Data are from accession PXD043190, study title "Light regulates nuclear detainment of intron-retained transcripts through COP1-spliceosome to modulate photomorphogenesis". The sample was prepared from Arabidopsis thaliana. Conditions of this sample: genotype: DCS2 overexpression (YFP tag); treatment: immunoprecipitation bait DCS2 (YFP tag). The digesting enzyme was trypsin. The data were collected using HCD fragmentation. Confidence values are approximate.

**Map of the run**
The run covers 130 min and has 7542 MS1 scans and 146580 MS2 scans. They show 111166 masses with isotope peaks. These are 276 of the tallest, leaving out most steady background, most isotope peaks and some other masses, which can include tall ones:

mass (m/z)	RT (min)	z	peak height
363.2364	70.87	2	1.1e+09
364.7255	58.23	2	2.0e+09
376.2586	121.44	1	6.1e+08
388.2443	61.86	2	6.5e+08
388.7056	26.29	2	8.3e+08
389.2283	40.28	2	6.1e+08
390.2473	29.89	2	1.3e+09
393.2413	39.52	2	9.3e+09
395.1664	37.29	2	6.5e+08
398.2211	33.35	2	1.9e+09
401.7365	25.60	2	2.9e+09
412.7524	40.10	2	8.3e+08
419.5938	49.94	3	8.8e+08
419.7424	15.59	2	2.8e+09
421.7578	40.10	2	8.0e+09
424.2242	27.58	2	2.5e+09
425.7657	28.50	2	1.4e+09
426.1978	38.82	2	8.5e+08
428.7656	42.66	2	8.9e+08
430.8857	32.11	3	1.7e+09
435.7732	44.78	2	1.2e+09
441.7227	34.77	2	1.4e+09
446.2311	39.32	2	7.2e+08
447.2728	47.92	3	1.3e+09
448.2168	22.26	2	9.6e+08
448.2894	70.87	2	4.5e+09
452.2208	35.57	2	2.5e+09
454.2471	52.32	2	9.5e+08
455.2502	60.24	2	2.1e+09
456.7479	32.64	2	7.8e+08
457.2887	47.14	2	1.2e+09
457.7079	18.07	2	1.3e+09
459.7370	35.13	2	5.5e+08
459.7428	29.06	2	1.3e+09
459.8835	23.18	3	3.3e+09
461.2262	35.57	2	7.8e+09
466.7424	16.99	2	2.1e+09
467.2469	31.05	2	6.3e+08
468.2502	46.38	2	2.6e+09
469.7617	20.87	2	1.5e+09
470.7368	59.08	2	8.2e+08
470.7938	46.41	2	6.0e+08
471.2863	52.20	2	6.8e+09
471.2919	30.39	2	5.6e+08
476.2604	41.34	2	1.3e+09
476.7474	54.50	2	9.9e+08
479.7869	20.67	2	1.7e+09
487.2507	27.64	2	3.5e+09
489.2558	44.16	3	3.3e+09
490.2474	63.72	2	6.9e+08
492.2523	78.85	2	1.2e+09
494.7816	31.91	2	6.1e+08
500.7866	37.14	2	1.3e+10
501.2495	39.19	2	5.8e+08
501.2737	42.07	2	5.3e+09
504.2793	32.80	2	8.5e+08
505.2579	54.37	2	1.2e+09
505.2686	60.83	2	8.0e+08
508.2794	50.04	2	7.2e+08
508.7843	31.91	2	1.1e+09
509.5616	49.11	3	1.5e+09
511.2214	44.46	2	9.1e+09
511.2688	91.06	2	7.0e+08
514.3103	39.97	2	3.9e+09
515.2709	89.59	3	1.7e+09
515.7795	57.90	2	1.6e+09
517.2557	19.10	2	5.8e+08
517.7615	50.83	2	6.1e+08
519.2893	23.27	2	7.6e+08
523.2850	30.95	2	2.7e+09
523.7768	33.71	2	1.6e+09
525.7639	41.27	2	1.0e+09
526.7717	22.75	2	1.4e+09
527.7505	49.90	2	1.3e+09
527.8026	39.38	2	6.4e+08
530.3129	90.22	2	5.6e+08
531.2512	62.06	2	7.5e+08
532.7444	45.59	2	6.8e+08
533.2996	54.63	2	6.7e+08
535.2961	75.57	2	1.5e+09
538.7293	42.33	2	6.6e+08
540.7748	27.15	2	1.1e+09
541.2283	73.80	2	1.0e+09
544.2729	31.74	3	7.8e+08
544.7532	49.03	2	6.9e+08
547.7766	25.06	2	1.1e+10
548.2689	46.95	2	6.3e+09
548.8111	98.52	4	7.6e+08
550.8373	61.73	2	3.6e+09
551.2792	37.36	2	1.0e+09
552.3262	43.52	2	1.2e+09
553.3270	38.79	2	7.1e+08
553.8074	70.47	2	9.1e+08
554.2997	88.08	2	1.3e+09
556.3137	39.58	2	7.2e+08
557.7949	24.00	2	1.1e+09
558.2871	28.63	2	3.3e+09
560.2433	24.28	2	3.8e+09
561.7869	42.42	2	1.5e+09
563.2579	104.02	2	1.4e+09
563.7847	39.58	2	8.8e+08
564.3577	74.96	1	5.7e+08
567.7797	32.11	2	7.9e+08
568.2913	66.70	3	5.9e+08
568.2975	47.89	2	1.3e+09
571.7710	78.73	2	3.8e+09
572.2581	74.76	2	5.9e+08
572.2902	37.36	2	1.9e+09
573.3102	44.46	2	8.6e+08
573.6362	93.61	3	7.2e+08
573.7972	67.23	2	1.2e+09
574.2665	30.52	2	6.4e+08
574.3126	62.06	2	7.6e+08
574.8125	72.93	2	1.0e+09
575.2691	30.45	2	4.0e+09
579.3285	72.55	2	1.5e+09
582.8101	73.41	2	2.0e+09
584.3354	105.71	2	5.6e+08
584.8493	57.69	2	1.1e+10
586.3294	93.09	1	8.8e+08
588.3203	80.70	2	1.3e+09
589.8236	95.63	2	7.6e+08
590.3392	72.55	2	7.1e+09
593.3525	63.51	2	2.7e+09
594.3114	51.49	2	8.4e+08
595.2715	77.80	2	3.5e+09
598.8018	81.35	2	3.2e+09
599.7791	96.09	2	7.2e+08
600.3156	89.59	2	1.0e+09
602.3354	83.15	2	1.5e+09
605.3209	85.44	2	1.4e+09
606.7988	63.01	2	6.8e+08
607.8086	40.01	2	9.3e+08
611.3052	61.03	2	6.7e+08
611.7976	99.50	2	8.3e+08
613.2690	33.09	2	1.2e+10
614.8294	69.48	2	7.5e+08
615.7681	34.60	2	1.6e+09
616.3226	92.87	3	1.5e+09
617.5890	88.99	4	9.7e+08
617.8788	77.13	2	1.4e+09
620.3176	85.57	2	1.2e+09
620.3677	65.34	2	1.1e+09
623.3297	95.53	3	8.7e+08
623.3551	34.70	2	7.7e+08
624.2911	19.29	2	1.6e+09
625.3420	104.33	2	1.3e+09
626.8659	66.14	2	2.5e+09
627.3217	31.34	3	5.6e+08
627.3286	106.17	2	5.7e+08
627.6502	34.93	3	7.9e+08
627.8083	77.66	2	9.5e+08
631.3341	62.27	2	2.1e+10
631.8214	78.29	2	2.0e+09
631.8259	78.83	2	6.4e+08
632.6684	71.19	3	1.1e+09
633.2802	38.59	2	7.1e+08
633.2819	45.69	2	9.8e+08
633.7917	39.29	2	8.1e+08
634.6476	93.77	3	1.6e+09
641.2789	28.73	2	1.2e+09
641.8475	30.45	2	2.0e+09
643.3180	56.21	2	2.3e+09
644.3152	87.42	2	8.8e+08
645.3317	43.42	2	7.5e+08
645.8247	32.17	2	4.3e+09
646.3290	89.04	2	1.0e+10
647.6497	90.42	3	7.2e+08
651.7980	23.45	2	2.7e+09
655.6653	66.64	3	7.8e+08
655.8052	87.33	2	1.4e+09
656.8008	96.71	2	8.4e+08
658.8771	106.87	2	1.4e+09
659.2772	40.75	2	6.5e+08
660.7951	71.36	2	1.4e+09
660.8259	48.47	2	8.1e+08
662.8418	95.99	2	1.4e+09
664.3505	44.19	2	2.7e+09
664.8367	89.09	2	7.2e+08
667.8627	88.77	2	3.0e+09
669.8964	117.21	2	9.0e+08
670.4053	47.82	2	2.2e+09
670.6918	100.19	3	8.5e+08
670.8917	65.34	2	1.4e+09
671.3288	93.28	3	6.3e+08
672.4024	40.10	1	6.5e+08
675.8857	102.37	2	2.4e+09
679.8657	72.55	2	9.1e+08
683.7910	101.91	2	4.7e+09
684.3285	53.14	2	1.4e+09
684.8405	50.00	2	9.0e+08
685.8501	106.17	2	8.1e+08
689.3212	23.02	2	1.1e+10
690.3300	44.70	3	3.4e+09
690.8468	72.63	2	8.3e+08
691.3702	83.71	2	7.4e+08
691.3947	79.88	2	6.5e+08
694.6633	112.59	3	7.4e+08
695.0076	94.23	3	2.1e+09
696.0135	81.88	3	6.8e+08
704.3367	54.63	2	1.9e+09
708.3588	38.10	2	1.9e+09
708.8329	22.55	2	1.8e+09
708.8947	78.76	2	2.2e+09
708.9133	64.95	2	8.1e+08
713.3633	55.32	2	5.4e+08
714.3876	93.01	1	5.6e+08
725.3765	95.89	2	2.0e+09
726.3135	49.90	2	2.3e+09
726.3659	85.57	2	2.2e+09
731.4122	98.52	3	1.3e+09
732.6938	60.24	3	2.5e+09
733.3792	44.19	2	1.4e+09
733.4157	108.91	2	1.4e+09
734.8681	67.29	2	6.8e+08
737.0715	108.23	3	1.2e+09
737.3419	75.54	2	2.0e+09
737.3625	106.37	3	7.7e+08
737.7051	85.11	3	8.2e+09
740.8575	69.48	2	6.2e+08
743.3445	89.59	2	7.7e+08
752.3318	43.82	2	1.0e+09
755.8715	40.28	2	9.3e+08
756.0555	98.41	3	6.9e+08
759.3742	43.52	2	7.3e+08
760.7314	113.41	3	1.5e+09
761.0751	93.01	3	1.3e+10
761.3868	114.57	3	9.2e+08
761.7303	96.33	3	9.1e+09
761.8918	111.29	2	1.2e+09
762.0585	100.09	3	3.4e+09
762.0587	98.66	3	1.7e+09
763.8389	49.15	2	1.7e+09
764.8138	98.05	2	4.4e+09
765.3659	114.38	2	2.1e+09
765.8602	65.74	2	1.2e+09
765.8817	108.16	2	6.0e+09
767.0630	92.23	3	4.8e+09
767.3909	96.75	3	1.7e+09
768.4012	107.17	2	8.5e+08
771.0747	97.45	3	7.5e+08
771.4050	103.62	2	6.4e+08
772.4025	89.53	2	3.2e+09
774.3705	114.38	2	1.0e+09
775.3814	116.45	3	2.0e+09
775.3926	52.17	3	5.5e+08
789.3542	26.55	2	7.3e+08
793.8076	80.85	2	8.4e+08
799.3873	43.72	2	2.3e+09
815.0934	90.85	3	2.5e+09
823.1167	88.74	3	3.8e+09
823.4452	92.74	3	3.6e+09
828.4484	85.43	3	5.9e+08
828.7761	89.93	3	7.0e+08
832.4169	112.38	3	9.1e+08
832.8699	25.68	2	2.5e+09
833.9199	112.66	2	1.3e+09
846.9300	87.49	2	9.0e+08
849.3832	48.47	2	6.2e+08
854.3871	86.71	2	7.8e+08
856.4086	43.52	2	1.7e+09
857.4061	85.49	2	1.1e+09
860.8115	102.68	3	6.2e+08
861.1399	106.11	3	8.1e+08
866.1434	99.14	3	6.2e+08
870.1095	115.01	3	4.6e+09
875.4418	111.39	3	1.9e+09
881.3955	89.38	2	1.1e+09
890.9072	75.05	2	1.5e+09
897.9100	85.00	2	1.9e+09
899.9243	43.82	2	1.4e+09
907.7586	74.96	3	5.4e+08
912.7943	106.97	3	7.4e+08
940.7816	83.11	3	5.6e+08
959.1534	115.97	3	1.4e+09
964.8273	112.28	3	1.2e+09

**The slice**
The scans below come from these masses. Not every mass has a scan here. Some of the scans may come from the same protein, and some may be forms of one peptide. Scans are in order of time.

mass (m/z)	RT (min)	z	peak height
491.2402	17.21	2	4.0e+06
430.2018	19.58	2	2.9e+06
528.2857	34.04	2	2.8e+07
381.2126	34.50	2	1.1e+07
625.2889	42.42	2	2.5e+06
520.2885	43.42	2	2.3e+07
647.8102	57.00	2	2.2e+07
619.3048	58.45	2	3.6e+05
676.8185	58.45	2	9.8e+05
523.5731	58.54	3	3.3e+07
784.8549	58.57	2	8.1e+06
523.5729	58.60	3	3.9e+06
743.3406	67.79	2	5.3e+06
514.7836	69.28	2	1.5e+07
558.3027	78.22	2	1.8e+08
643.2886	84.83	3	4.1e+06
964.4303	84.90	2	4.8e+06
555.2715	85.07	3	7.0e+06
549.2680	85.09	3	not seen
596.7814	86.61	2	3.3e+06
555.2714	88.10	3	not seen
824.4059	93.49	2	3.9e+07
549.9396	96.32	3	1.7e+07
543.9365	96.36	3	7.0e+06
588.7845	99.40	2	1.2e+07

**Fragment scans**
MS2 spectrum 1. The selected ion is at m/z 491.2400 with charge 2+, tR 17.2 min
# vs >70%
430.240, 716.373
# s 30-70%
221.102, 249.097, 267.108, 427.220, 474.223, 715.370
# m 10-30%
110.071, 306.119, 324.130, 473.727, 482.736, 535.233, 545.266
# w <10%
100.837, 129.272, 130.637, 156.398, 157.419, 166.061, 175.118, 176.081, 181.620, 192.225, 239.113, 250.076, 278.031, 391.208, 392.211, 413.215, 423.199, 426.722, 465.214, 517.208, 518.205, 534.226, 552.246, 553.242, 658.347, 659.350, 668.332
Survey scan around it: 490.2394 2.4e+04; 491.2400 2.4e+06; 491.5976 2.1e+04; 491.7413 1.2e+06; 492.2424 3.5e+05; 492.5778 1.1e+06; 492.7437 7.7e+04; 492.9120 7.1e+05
Interpretation: EHGIDPTGR, 99%
Interpreted peaks:
430.240 → y4
249.097 → b2-H2O
267.108 → b2
715.370 → y7
427.220 → internal IDPT
110.071 → immonium H
306.119 → b3-H2O
545.266 → y5
324.130 → b3
534.226 → b5-H2O
175.118 → y1
239.113 → a2
423.199 → internal HGID
658.347 → y6
426.722 → y8^2+
413.215 → y4-NH3

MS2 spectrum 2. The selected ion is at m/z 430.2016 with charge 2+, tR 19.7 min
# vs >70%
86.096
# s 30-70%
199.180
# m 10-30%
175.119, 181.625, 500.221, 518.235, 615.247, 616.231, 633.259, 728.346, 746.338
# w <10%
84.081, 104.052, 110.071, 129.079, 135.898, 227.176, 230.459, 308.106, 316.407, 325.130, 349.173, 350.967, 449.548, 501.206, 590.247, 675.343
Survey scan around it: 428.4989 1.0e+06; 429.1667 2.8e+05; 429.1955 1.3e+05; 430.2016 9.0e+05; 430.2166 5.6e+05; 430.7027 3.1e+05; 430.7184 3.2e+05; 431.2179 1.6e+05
Interpretation: unknown

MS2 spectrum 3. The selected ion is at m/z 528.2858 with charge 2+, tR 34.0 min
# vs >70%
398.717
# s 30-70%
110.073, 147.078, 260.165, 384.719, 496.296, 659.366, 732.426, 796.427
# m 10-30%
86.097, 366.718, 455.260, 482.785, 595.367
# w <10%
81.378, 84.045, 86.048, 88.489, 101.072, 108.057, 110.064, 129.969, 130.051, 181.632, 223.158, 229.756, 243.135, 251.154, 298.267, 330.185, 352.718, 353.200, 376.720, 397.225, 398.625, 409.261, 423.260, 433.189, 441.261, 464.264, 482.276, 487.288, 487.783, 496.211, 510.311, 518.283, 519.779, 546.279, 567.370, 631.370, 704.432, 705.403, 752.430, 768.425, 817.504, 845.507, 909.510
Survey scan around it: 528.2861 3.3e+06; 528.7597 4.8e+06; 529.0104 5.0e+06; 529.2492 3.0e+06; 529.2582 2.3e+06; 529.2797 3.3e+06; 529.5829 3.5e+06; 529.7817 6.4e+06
Interpretation: M[Oxidation]REILHIQ, 99%
Interpreted peaks:
398.717 → b6^2+
496.296 → precursor-CH4SO^2+
659.366 → b5
110.073 → immonium H
796.427 → b6
732.426 → b6-CH4SO
147.078 → y1
260.165 → y2
86.097 → immonium L/I
455.260 → b7^2+
595.367 → b5-CH4SO
546.279 → b4
397.225 → y3
631.370 → a5
130.051 → y1-NH3
251.154 → internal LH
223.158 → internal LH-CO
909.510 → b7
845.507 → b7-CH4SO
518.283 → a4
768.425 → a6
243.135 → y2-NH3
376.720 → y6^2+
752.430 → y6
510.311 → y4
482.276 → b4-CH4SO
519.779 → precursor-NH3^2+
433.189 → b3
101.072 → immonium Q
330.185 → b5^2+
84.045 → immonium E-H2O

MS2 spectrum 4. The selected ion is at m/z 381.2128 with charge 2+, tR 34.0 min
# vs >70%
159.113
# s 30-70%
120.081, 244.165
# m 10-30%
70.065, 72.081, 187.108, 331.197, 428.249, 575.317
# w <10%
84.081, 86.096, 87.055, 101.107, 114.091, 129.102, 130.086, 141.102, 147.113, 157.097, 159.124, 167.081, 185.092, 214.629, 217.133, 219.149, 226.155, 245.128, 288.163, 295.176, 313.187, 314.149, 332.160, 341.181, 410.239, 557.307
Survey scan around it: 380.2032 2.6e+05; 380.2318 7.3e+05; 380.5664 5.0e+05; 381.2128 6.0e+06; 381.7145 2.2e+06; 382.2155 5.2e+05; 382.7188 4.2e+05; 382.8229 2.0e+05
Interpretation: SVFPSPK, 99%
Interpreted peaks:
159.113 → a2
244.165 → y2
120.081 → immonium F
575.317 → y5
428.249 → y4
331.197 → y3
187.108 → b2
70.065 → immonium P
72.081 → immonium V
226.155 → y2-H2O
410.239 → y4-H2O
147.113 → y1
217.133 → internal FP-CO
129.102 → y1-H2O
245.128 → internal FP
84.081 → immonium K-NH3
185.092 → internal PS
332.160 → internal FPS
157.097 → internal PS-CO
214.629 → y4^2+
557.307 → y5-H2O
313.187 → y3-H2O
130.086 → y1-NH3
288.163 → y5^2+
314.149 → internal FPS-H2O
167.081 → internal PS-H2O
101.107 → immonium K

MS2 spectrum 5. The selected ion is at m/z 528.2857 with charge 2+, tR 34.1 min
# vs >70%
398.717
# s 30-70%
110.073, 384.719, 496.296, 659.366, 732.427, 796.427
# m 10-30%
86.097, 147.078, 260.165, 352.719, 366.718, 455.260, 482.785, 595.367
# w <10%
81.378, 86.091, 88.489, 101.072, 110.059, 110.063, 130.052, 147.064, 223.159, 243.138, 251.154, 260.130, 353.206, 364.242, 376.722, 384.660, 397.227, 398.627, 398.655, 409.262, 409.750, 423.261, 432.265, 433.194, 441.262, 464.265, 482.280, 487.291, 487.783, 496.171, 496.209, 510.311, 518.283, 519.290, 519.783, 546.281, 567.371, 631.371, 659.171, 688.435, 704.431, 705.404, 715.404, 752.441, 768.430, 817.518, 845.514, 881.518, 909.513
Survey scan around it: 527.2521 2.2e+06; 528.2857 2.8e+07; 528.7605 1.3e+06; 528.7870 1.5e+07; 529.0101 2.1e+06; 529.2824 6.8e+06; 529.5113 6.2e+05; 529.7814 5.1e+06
The same precursor as scan 3 and at about the same time. Shared peaks include scan 3's b7, b7^2+, y1, y2, y3, y4, y6 and y6^2+.
Interpretation: M[Oxidation]REILHIQ, 99%
Interpreted peaks:
398.717 → b6^2+
659.366 → b5
496.296 → precursor-CH4SO^2+
110.073 → immonium H
796.427 → b6
732.427 → b6-CH4SO
260.165 → y2
147.078 → y1
86.097 → immonium L/I
455.260 → b7^2+
595.367 → b5-CH4SO
397.227 → y3
546.281 → b4
631.371 → a5
251.154 → internal LH
130.052 → y1-NH3
845.514 → b7-CH4SO
223.159 → internal LH-CO
519.783 → precursor-NH3^2+
768.430 → a6
909.513 → b7
376.722 → y6^2+
243.138 → y2-NH3
752.441 → y6
482.280 → b4-CH4SO
519.290 → precursor-H2O^2+
510.311 → y4
518.283 → a4
881.518 → a7
433.194 → b3
364.242 → internal ILH
101.072 → immonium Q

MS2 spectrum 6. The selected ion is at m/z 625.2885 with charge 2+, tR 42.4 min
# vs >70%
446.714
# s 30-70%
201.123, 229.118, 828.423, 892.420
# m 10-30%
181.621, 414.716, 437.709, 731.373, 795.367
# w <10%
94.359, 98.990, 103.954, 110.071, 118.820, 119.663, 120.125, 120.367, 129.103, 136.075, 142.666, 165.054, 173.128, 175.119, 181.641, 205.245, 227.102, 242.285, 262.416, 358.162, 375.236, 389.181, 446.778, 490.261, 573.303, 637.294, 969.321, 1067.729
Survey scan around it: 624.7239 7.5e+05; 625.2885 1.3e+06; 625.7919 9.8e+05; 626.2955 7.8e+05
Interpretation: DLEPGTM[Oxidation]DSLR, 50%; alternatively DLEPGTM[Oxidation]DSIR, 50%
Interpreted peaks for the leading candidate:
446.714 → y8^2+
201.123 → a2
828.423 → y8-CH4SO
892.420 → y8
229.118 → b2
414.716 → y8-CH4SO^2+
795.367 → y7
437.709 → y8-H2O^2+
731.373 → y7-CH4SO
375.236 → y3
490.261 → y4
637.294 → y5
389.181 → y7-H2O^2+
175.119 → y1
227.102 → internal EP
573.303 → y5-CH4SO
358.162 → b3

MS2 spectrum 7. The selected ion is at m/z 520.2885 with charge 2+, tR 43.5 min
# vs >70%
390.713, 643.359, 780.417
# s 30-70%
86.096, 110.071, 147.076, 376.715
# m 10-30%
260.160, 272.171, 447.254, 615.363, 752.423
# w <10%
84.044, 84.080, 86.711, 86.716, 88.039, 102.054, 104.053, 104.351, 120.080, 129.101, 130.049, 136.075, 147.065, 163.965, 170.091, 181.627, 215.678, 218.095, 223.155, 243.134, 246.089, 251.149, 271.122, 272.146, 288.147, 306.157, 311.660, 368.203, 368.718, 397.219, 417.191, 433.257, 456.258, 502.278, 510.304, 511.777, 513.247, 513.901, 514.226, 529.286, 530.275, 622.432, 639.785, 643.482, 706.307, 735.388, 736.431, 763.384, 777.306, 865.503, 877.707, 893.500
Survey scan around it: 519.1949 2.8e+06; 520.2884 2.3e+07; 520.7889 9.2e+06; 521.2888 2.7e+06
Relative to scan 5, the neutral mass is about 15.99 Da lighter. The peaks in common include that scan's y1, y2, y3, y4, y6 and y6^2+. Shifted by that mass, divided by the ion's charge: scan 5's b3 to 417.191, b4 to 530.275, b5 to 643.359, b6 to 780.417, b6^2+ to 390.713.
Interpretation: MREILHIQ, 99%
Interpreted peaks:
390.713 → b6^2+
643.359 → b5
780.417 → b6
110.071 → immonium H
376.715 → y6^2+
147.076 → y1
86.096 → immonium L/I
260.160 → y2
752.423 → y6
615.363 → a5
447.254 → b7^2+
530.275 → b4
130.049 → y1-NH3
865.503 → a7
893.500 → b7
397.219 → y3
251.149 → internal LH
511.777 → precursor-NH3^2+
271.122 → b2-NH3
417.191 → b3
84.044 → immonium E-H2O
223.155 → internal LH-CO
102.054 → immonium E
104.053 → immonium M
368.203 → y6-NH3^2+
502.278 → a4
763.384 → b6-NH3
243.134 → y2-NH3
513.247 → b4-NH3
288.147 → b2
510.304 → y4

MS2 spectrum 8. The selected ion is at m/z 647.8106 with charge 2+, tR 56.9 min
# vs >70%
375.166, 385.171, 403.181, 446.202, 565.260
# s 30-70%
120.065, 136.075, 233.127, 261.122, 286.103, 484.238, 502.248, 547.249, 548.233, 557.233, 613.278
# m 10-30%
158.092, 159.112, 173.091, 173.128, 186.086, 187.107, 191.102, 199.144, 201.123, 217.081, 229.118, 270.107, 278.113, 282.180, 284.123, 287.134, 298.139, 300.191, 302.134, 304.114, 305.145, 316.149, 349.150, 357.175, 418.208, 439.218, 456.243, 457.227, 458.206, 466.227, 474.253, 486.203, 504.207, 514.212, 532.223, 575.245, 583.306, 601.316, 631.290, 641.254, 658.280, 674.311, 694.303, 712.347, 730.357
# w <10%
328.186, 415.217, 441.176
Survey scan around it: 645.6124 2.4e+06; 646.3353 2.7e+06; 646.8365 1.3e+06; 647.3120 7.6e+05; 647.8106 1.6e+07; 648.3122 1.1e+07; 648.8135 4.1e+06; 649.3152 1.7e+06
Interpretation: VSDTVVEPYNAT, 99%
Interpreted peaks:
385.171 → b4-H2O
375.166 → internal PYN
446.202 → internal PYNA
565.260 → y5
403.181 → b4
502.248 → b5
484.238 → b5-H2O
233.127 → internal PY-CO
261.122 → internal PY
548.233 → y5-NH3
136.075 → immonium Y
286.103 → internal SDT-H2O
120.065 → y1
547.249 → y5-H2O
304.114 → internal SDT
474.253 → a5
278.113 → internal YN
186.086 → internal NA
191.102 → y2
187.107 → b2
730.357 → b7
201.123 → internal TV
287.134 → y3-H2O
601.316 → b6
173.091 → y2-H2O
712.347 → b7-H2O
298.139 → internal DTV-H2O
159.112 → a2
302.134 → b3
158.092 → internal NA-CO
583.306 → b6-H2O
694.303 → y6
199.144 → internal VV
217.081 → internal DT
300.191 → internal TVV
284.123 → b3-H2O
173.128 → internal TV-CO
504.207 → internal EPYN
349.150 → internal YNA
305.145 → y3
229.118 → internal VE
282.180 → internal TVV-H2O
316.149 → internal DTV
328.186 → internal VVE
415.217 → internal DTVV

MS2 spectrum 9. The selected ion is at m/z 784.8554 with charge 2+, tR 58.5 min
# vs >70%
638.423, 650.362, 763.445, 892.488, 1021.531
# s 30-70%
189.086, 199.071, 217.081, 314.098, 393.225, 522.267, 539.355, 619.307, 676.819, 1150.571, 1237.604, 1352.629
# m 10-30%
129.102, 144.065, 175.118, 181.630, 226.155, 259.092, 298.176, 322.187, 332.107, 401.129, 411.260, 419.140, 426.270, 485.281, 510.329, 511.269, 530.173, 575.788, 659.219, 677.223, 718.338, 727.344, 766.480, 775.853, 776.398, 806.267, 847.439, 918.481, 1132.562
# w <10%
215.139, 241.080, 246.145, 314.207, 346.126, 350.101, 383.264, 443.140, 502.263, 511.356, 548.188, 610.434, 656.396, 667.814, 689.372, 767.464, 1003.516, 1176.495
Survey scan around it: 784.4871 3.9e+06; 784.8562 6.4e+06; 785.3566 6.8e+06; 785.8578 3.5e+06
Interpretation: DTDSEEELKEAFR, 99%
Interpreted peaks:
1021.531 → y8
650.362 → y5
892.488 → y7
763.445 → y6
522.267 → y4
619.307 → y10^2+
1150.571 → y9
393.225 → y3
314.098 → b3-H2O
217.081 → b2
1237.604 → y10
676.819 → y11^2+
199.071 → b2-H2O
189.086 → a2
1352.629 → y11
175.118 → y1
775.853 → precursor-H2O^2+
332.107 → b3
727.344 → y12^2+
530.173 → b5-H2O
322.187 → y2
511.269 → y8^2+
401.129 → b4-H2O
419.140 → b4
259.092 → internal EE
806.267 → b7
575.788 → y9^2+
1132.562 → y9-H2O
677.223 → b6
718.338 → y12-H2O^2+
659.219 → b6-H2O
667.814 → y11-H2O^2+
502.263 → y8-H2O^2+
1176.495 → b10
241.080 → internal EE-H2O
346.126 → internal SEE
1003.516 → y8-H2O
548.188 → b5

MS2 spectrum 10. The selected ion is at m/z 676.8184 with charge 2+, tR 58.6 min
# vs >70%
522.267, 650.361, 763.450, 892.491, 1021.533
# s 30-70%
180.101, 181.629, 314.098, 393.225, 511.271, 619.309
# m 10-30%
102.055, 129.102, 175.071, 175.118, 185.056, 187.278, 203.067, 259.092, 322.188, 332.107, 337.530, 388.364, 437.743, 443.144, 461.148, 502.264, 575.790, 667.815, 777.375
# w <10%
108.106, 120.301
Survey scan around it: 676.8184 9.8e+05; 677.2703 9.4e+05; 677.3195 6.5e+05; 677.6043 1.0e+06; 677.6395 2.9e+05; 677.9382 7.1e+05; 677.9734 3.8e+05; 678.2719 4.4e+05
Compared with scan 9, this peptide measures about 216.07 Da lighter. Recurring here: scan 9's y4, y5, y6, y7, y8, y8^2+, y9^2+ and y10^2+. Shifted by that mass: scan 9's b4 to 203.067 (b2 here), b5 to 332.107 (b3 here), b6 to 461.148 (b4 here).
Interpretation: DSEEELKEAFR, 99%
Interpreted peaks:
892.491 → y7
650.361 → y5
763.450 → y6
522.267 → y4
1021.533 → y8
393.225 → y3
619.309 → y10^2+
314.098 → b3-H2O
511.271 → y8^2+
667.815 → precursor-H2O^2+
461.148 → b4
332.107 → b3
175.118 → y1
259.092 → internal EE
175.071 → a2
185.056 → b2-H2O
322.188 → y2
203.067 → b2
502.264 → y8-H2O^2+
575.790 → y9^2+
437.743 → y7-H2O^2+
102.055 → immonium E
443.144 → b4-H2O

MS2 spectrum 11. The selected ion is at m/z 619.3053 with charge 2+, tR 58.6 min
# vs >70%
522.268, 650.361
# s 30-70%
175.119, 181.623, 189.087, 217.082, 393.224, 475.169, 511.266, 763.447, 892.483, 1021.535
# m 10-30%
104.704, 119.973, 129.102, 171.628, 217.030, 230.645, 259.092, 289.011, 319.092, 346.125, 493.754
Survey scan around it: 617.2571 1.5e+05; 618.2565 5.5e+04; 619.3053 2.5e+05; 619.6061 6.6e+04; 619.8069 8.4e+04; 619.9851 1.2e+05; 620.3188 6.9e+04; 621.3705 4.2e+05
Relative to scan 10, this peptide measures about 115.03 Da lighter. The two peak together, so the shorter may have broken off the longer in the ion source. The peaks in common include that scan's y1, y3, y4, y5, y6, y7, y8 and y8^2+. Shifted by that mass: that scan's b3 to 217.082 (b2 here), b4 to 346.125 (b3 here).
Interpretation: SEEELKEAFR, 99%
Interpreted peaks:
650.361 → y5
522.268 → y4
217.082 → b2
763.447 → y6
189.087 → a2
892.483 → y7
511.266 → y8^2+
393.224 → y3
1021.535 → y8
175.119 → y1
475.169 → b4
346.125 → b3
259.092 → internal EE

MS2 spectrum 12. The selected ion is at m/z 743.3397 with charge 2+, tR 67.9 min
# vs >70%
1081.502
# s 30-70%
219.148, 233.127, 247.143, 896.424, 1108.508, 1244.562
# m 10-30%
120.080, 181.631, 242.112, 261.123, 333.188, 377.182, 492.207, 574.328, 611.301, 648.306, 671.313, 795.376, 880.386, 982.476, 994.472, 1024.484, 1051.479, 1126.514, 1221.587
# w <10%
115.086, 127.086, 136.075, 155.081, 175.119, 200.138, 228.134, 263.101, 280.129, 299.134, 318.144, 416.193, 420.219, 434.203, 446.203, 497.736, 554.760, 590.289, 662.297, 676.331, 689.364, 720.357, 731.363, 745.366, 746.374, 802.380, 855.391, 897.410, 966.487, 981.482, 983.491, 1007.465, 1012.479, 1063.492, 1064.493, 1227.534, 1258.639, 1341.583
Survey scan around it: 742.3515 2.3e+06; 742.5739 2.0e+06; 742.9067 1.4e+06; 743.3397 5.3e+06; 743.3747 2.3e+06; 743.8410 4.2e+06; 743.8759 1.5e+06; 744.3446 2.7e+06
Interpretation: SGPYGQTFRPDNF, 99%
Interpreted peaks:
1081.502 → y9
233.127 → internal PY-CO
896.424 → y7
1244.562 → y10
120.080 → immonium F
1024.484 → y8
994.472 → b9
795.376 → y6
242.112 → b3
671.313 → y11^2+
377.182 → internal QTF
648.306 → y5
492.207 → y4
261.123 → internal PY
497.736 → b9^2+
155.081 → internal GP
446.203 → internal PYGQ
1064.493 → y9-H2O isotope
318.144 → internal GPY
136.075 → immonium Y
1063.492 → y9-H2O
1007.465 → y8-NH3
127.086 → internal GP-CO
1227.534 → y10-NH3
280.129 → y2
263.101 → y2-NH3
434.203 → internal GQTF

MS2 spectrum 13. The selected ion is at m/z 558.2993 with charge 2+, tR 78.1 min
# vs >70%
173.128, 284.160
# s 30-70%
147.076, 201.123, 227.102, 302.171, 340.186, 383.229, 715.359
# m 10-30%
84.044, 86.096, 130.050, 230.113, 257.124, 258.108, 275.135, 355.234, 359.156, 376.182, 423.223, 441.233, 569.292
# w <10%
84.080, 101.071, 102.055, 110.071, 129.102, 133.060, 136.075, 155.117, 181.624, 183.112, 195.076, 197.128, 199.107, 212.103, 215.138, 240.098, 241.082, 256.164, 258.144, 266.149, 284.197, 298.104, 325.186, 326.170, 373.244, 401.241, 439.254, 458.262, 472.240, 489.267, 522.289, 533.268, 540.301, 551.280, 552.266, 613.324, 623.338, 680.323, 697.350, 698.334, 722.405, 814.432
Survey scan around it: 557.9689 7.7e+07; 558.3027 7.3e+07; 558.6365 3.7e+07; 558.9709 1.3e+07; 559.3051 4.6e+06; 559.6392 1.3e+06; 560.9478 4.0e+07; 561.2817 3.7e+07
Interpretation: SLTVPELTQQ, 99%
Interpreted peaks:
284.160 → b3-H2O
173.128 → a2
715.359 → y6
201.123 → b2
147.076 → y1
302.171 → b3
340.186 → internal PEL
383.229 → b4-H2O
227.102 → internal PE
130.050 → y1-NH3
258.108 → y2-NH3
230.113 → internal TQ
257.124 → y2-H2O
86.096 → immonium L/I
441.233 → internal PELT
569.292 → internal PELTQ
275.135 → y2
376.182 → y3
84.044 → immonium E-H2O
359.156 → y3-NH3
698.334 → y6-NH3
697.350 → y6-H2O
489.267 → y4
101.071 → immonium Q
215.138 → internal LT
183.112 → b2-H2O
199.107 → internal PE-CO
401.241 → b4
814.432 → y7
326.170 → internal VPE
197.128 → internal VP
212.103 → internal TQ-H2O
472.240 → y4-NH3
373.244 → a4
722.405 → b7-H2O
439.254 → internal VPEL
102.055 → immonium E

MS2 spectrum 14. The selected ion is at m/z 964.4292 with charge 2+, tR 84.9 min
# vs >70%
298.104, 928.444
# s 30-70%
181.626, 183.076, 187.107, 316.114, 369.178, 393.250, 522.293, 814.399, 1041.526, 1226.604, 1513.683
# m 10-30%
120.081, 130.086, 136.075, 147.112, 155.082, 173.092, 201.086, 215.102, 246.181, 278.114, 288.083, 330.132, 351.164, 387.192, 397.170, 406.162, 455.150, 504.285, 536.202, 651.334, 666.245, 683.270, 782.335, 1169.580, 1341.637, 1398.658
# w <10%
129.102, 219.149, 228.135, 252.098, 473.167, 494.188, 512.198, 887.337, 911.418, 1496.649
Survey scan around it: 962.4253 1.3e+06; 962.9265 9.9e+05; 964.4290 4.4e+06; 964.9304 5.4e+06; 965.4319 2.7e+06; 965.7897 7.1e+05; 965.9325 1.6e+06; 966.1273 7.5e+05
Interpretation: EADVDGDGQINYEEFVK, 99%
Interpreted peaks:
298.104 → b3-H2O
928.444 → y7
316.114 → b3
187.107 → internal DV-CO
1041.526 → y8
522.293 → y4
1513.683 → y13
1226.604 → y10
814.399 → y6
183.076 → b2-H2O
393.250 → y3
1398.658 → y12
651.334 → y5
173.092 → a2
215.102 → internal DV
147.112 → y1
397.170 → b4-H2O
246.181 → y2
330.132 → internal DVD
406.162 → internal EEF
278.114 → internal NY
1341.637 → y11
130.086 → y1-NH3
504.285 → y4-H2O
120.081 → immonium F
536.202 → internal NYEE
136.075 → immonium Y
201.086 → b2
1169.580 → y9
288.083 → internal DGD
512.198 → b5-H2O
911.418 → y7-NH3
887.337 → b9
228.135 → internal IN
1496.649 → y13-NH3
129.102 → y1-H2O

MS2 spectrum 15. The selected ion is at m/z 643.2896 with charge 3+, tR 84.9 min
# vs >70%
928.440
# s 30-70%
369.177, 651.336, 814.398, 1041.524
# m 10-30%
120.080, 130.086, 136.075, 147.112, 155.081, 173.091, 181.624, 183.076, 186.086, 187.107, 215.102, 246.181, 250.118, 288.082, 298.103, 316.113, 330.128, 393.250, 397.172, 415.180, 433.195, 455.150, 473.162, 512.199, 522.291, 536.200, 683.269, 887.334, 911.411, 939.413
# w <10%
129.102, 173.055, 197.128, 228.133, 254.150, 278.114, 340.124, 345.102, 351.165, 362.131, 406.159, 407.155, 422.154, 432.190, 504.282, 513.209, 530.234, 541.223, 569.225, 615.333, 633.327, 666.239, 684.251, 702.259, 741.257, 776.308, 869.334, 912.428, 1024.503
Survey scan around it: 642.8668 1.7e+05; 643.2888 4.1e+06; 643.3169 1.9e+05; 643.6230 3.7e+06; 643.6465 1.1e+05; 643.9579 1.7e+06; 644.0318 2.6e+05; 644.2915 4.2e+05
The same neutral mass as scan 14, in a different charge state and at about the same time. Shared peaks include that scan's y1, y2, y3, y4, y5, y6, y7 and y8.
Interpretation: EADVDGDGQINYEEFVK, 99%
Interpreted peaks:
928.440 → y7
814.398 → y6
1041.524 → y8
651.336 → y5
298.103 → b3-H2O
393.250 → y3
522.291 → y4
911.411 → y7-NH3
187.107 → internal DV-CO
316.113 → b3
147.112 → y1
887.334 → b9
397.172 → b4-H2O
183.076 → b2-H2O
136.075 → immonium Y
120.080 → immonium F
215.102 → internal DV
173.091 → a2
536.200 → internal NYEE
288.082 → internal DGD
130.086 → y1-NH3
512.199 → b5-H2O
186.086 → internal GQ
246.181 → y2
415.180 → b4
250.118 → internal NY-CO
330.128 → internal DVD
702.259 → b7
569.225 → internal YEEF
422.154 → internal YEE
684.251 → b7-H2O
278.114 → internal NY
407.155 → internal NYE
406.159 → internal EEF
869.334 → b9-H2O
504.282 → y4-H2O
173.055 → internal DG
197.128 → y3^2+
1024.503 → y8-NH3
633.327 → y5-H2O
228.133 → internal IN
345.102 → internal DGDG
129.102 → y1-H2O

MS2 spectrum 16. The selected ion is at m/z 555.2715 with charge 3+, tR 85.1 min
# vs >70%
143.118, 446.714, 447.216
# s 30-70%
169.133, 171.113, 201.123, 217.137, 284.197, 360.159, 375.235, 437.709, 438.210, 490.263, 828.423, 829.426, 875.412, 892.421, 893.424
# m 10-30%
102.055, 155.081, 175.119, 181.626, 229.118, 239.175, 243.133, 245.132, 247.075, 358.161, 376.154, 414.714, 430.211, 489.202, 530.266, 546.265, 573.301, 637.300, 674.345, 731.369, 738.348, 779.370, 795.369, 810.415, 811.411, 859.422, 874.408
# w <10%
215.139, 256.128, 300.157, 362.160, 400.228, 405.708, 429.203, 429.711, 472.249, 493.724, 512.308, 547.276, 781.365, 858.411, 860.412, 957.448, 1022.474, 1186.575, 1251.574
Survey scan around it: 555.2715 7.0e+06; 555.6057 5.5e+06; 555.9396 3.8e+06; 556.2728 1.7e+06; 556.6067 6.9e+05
Interpretation: AVLMDLEPGTM[Oxidation]DSLR, 65%; alternatively AVLMDLEPGTM[Oxidation]DSIR, 30%
Interpreted peaks for the leading candidate:
143.118 → a2
447.216 → y8^2+ isotope
446.714 → y8^2+
171.113 → b2
360.159 → internal LMD
829.426 → y8-CH4SO isotope
828.423 → y8-CH4SO
892.421 → y8
375.235 → y3
490.263 → y4
437.709 → y8-H2O^2+
284.197 → b3
874.408 → y8-H2O
795.369 → y7
731.369 → y7-CH4SO
175.119 → y1
102.055 → immonium E
358.161 → internal DLE
573.301 → y5-CH4SO
674.345 → y6-CH4SO
637.300 → y5
414.714 → y8-CH4SO^2+
738.348 → y6
530.266 → b5
489.202 → internal MDLE
472.249 → y4-H2O
256.128 → internal PGT

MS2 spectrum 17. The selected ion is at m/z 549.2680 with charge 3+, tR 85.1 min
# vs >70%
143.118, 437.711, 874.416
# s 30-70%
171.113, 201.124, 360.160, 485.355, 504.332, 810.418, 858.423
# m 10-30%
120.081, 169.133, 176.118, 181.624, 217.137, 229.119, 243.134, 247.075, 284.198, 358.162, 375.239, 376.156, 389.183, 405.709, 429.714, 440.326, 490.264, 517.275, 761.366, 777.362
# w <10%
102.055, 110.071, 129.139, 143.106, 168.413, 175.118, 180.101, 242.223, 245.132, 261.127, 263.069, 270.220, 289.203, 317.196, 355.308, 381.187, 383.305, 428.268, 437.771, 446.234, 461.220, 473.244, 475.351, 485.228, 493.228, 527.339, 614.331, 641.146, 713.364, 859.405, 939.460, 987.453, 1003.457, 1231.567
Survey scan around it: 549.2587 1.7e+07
Interpretation: AVLMDLEPGT[Dehydrated]M[Oxidation]DSLR, 45%; alternatively AVLMDLEPGT[Dehydrated]M[Oxidation]DSIR, 45%
Interpreted peaks for the leading candidate:
437.711 → y8^2+
874.416 → y8
143.118 → a2
810.418 → y8-CH4SO
171.113 → b2
360.160 → internal LMD
284.198 → b3
375.239 → y3
389.183 → y7^2+
490.264 → y4
405.709 → y8-CH4SO^2+
358.162 → internal DLE
777.362 → y7
1231.567 → y11
713.364 → y7-CH4SO
1003.457 → y9
175.118 → y1
493.228 → y9-H2O^2+
102.055 → immonium E
939.460 → y9-CH4SO
473.244 → y4-NH3

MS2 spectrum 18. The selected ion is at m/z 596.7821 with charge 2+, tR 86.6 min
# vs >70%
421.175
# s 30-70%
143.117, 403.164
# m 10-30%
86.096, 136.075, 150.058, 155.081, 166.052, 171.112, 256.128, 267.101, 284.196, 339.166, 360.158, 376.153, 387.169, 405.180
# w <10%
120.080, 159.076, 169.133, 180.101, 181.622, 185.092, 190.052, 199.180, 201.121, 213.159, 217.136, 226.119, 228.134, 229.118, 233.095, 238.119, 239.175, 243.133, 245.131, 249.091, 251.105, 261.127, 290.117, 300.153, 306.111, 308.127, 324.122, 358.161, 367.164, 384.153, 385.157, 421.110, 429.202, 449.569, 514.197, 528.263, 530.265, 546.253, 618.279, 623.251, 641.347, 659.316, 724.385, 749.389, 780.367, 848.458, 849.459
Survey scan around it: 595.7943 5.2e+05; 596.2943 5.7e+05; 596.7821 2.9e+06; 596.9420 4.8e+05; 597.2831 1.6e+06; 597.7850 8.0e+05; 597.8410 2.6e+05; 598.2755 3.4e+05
Interpretation: AVLMDLEPGTM[Oxidation], 90%; alternatively AVLM[Oxidation]DLEPGTM, 10%
Interpreted peaks for the leading candidate:
421.175 → y4
403.164 → y4-H2O
143.117 → a2
166.052 → y1
171.112 → b2
86.096 → immonium L/I
284.196 → b3
256.128 → internal PGT
360.158 → internal LMD
267.101 → y2
155.081 → internal PG
324.122 → y3
306.111 → y3-H2O
217.136 → internal LM-CO
249.091 → y2-H2O
201.121 → internal DL-CO
358.161 → internal DLE
530.265 → b5
159.076 → internal GT
245.131 → internal LM
229.118 → internal DL
213.159 → internal VL
243.133 → internal LE
238.119 → internal PGT-H2O

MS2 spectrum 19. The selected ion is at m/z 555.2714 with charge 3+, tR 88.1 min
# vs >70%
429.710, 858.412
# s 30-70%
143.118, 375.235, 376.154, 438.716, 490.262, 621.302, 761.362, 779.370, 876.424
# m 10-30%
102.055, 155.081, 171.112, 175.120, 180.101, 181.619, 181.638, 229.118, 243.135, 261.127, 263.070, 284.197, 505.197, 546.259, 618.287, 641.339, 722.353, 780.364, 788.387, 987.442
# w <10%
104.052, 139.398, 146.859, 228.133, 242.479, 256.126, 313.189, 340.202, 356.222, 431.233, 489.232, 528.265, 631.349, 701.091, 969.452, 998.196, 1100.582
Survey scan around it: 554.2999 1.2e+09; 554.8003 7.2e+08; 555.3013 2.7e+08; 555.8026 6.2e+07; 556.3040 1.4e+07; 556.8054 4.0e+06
Interpretation: AVLM[Oxidation]DLEPGTMDSLR, 65%; alternatively AVLM[Oxidation]DLEPGTMDSIR, 30%
Interpreted peaks for the leading candidate:
858.412 → y8-H2O
429.710 → y8-H2O^2+
376.154 → internal LM[Oxidation]D
490.262 → y4
876.424 → y8
438.716 → y8^2+
621.302 → y5
779.370 → y7
143.118 → a2
375.235 → y3
761.362 → y7-H2O
722.353 → y6
546.259 → b5
171.112 → b2
263.070 → internal M[Oxidation]D
505.197 → internal M[Oxidation]DLE
261.127 → internal LM[Oxidation]
175.120 → y1
155.081 → internal PG
788.387 → b7
102.055 → immonium E
641.339 → b6-H2O
284.197 → b3
243.135 → internal LE
229.118 → internal DL
431.233 → b4
104.052 → immonium M

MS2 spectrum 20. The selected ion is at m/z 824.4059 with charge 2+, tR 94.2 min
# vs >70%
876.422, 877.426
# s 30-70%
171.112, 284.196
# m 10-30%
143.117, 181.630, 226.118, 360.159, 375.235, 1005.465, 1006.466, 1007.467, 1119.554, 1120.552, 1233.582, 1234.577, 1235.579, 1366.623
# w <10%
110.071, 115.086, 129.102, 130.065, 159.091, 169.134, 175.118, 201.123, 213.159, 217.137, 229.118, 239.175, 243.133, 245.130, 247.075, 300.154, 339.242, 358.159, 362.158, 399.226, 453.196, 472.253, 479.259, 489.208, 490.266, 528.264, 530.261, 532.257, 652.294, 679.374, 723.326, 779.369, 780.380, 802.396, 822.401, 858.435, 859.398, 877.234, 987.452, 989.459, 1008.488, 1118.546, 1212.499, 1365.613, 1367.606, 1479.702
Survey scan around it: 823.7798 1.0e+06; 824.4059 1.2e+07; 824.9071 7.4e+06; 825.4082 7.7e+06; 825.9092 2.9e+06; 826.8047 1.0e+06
Against scan 18, this peptide measures about 455.25 Da heavier. Recurring here: scan 18's b2, b3 and b5. Moved by the same mass: scan 18's y3 to 779.369 (y7 here), y4 to 876.422 (y8 here).
Interpretation: AVLMDLEPGTMDSLR, 65%; alternatively AVLMDLEPGTMDSIR, 30%
Interpreted peaks for the leading candidate:
876.422 → y8
171.112 → b2
284.196 → b3
360.159 → internal LMD
375.235 → y3
143.117 → a2
1005.465 → y9
1233.582 → y11
175.118 → y1
1118.546 → y10
530.261 → b5
859.398 → y8-NH3
780.380 → y14-NH3^2+
987.452 → y9-H2O
358.159 → internal DLE
779.369 → y7
490.266 → y4
472.253 → y4-H2O

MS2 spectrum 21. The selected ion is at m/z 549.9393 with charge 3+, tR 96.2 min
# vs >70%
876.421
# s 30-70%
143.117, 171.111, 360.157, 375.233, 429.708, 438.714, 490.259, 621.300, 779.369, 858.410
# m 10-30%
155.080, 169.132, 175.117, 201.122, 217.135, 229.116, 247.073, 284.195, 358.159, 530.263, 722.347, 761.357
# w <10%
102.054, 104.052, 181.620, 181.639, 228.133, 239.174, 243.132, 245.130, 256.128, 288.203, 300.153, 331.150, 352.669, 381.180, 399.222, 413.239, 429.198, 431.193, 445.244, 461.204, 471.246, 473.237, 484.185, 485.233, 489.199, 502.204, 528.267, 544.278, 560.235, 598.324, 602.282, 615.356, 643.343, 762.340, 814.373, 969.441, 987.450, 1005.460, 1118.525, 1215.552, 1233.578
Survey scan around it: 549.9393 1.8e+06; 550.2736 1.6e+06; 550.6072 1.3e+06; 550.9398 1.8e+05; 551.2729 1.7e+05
Compared with scan 18, this peptide measures about 455.25 Da heavier. The peaks in common include scan 18's b2, b3 and b5. Shifted by that mass: scan 18's y1 to 621.300 (y5 here), y2 to 722.347 (y6 here), y3 to 779.369 (y7 here), y4 to 876.421 (y8 here).
Interpretation: AVLMDLEPGTMDSLR, 65%; alternatively AVLMDLEPGTMDSIR, 30%
Interpreted peaks for the leading candidate:
876.421 → y8
858.410 → y8-H2O
438.714 → y8^2+
143.117 → a2
779.369 → y7
360.157 → internal LMD
429.708 → y8-H2O^2+
490.259 → y4
621.300 → y5
375.233 → y3
171.111 → b2
722.347 → y6
284.195 → b3
201.122 → internal SL
217.135 → internal LM-CO
247.073 → internal MD
155.080 → internal PG
229.116 → internal DL
530.263 → b5
175.117 → y1
761.357 → y7-H2O
358.159 → internal DLE
489.199 → internal MDLE
102.054 → immonium E
243.132 → internal LE
987.450 → y9-H2O
256.128 → internal PGT
245.130 → internal LM
1005.460 → y9
643.343 → b6
473.237 → y4-NH3
104.052 → immonium M
1233.578 → y11
381.180 → y7-H2O^2+
762.340 → y7-NH3
288.203 → y2
1215.552 → y11-H2O
352.669 → y6-H2O^2+

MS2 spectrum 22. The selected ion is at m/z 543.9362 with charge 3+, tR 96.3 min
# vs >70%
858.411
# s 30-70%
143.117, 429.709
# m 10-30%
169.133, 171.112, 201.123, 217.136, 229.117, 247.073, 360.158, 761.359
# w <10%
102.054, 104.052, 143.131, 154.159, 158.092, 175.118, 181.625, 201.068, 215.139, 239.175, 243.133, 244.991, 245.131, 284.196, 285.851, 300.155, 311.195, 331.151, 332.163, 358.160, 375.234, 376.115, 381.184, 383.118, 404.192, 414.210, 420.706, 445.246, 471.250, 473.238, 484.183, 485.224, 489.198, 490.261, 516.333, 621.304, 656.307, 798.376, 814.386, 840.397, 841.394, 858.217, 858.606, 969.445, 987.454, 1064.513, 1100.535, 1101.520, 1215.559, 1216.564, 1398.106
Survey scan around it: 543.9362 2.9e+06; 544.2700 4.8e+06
Interpretation: AVLMDLEPGT[Dehydrated]MDSLR, 45%; alternatively AVLMDLEPGT[Dehydrated]MDSIR, 45%
Interpreted peaks for the leading candidate:
858.411 → y8
143.117 → a2
429.709 → y8^2+
360.158 → internal LMD
171.112 → b2
201.123 → internal SL
229.117 → internal DL
247.073 → internal MD
761.359 → y7
217.136 → internal LM-CO
358.160 → internal DLE
284.196 → b3
375.234 → y3
490.261 → y4
243.133 → internal LE
987.454 → y9
969.445 → y9-H2O
245.131 → internal LM
1216.564 → y11 isotope
381.184 → y7^2+
485.224 → y9-H2O^2+
1215.559 → y11
175.118 → y1
489.198 → internal MDLE
102.054 → immonium E
104.052 → immonium M
215.139 → internal LE-CO
484.183 → internal PGT[Dehydrated]MD
621.304 → y5
1100.535 → y10
840.397 → y8-H2O
420.706 → y8-H2O^2+
473.238 → y4-NH3
158.092 → y1-NH3

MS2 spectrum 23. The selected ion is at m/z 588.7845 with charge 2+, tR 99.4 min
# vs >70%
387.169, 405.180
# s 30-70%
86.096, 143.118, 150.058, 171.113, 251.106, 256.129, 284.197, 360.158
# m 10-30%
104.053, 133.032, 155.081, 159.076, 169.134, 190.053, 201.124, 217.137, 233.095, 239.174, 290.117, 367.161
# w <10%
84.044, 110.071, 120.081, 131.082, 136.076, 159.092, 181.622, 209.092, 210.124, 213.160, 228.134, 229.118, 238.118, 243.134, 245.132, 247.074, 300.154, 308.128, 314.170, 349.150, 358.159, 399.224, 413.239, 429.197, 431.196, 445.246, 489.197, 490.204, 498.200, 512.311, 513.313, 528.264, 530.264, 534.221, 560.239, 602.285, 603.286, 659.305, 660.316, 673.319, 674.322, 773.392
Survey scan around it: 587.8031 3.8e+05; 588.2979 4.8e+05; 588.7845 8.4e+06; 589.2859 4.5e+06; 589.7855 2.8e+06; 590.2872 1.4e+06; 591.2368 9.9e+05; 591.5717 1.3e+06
Compared with scan 18, the neutral mass is about 16.00 Da lighter. Recurring here: scan 18's b2, b3 and b5. Shifted by that mass: that scan's y1 to 150.058, y2 to 251.106, y3 to 308.128, y4 to 405.180.
Interpretation: AVLMDLEPGTM, 99%
Interpreted peaks:
387.169 → y4-H2O
405.180 → y4
150.058 → y1
143.118 → a2
171.113 → b2
284.197 → b3
256.129 → internal PGT
360.158 → internal LMD
251.106 → y2
86.096 → immonium L/I
233.095 → y2-H2O
155.081 → internal PG
104.053 → immonium M
217.137 → internal LM-CO
290.117 → y3-H2O
201.124 → internal DL-CO
159.076 → internal GT
358.159 → internal DLE
530.264 → b5
229.118 → internal DL
247.074 → internal MD
489.197 → internal MDLE
131.082 → internal GT-CO
245.132 → internal LM
243.134 → internal LE
308.128 → y3
238.118 → internal PGT-H2O
213.160 → internal VL
84.044 → immonium E-H2O
534.221 → y5

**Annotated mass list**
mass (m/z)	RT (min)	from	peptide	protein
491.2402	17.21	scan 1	EHGIDPTGR	TUBB3 (or a close relative)
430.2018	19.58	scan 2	unassigned	-
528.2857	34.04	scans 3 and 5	M[Oxidation]REILHIQ	TUBB3 (or a close relative)
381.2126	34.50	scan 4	SVFPSPK	TUBB3 (or a close relative)
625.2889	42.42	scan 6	DLEPGTM[Oxidation]DSLR (I or L uncertain)	TUBB3 (or a close relative)
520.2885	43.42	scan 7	MREILHIQ	TUBB3 (or a close relative)
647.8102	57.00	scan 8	VSDTVVEPYNAT	TUBB3 (or a close relative)
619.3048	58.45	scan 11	SEEELKEAFR	CAM1 (or a close relative)
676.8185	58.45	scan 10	DSEEELKEAFR	CAM1 (or a close relative)
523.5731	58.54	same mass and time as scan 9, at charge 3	DTDSEEELKEAFR	CAM1 (or a close relative)
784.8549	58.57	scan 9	DTDSEEELKEAFR	CAM1 (or a close relative)
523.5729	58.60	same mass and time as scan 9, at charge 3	DTDSEEELKEAFR	CAM1 (or a close relative)
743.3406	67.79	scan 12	SGPYGQTFRPDNF	TUBB3
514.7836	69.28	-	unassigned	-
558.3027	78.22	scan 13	SLTVPELTQQ	TUBB3 (or a close relative)
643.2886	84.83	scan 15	EADVDGDGQINYEEFVK	CAM1 (or a close relative)
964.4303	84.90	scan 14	EADVDGDGQINYEEFVK	CAM1 (or a close relative)
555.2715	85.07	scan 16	AVLMDLEPGTM[Oxidation]DSLR (I or L uncertain)	TUBB3 (or a close relative)
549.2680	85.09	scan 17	AVLMDLEPGT[Dehydrated]M[Oxidation]DSLR (I or L uncertain)	TUBB3 (or a close relative)
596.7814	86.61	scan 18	AVLMDLEPGTM[Oxidation] (site uncertain)	TUBB3 (or a close relative)
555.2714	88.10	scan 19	AVLM[Oxidation]DLEPGTMDSLR (I or L uncertain)	TUBB3 (or a close relative)
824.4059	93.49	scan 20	AVLMDLEPGTMDSLR (I or L uncertain)	TUBB3 (or a close relative)
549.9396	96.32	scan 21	AVLMDLEPGTMDSLR (I or L uncertain)	TUBB3 (or a close relative)
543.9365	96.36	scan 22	AVLMDLEPGT[Dehydrated]MDSLR (I or L uncertain)	TUBB3 (or a close relative)
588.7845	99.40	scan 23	AVLMDLEPGTM	TUBB3 (or a close relative)

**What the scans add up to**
- Scans 1, 3, 4, 5, 6, 7, 8, 12, 13, 16, 17, 18, 19, 20, 21, 22 and 23: 9 peptides of Tubulin beta-3 chain (TUBB3, Q9ASR0). These scans cover residues 1-8, 27-35, 63-90, 168-186 and 283-292 of its 450 residues. 8 of the peptides could also come from a close relative.
- Scans 9, 10, 11, 14 and 15: 4 peptides of Calmodulin-1 (CAM1, P0DH95). These scans cover residues 79-91 and 128-144 of its 149 residues. Each could also come from a close relative.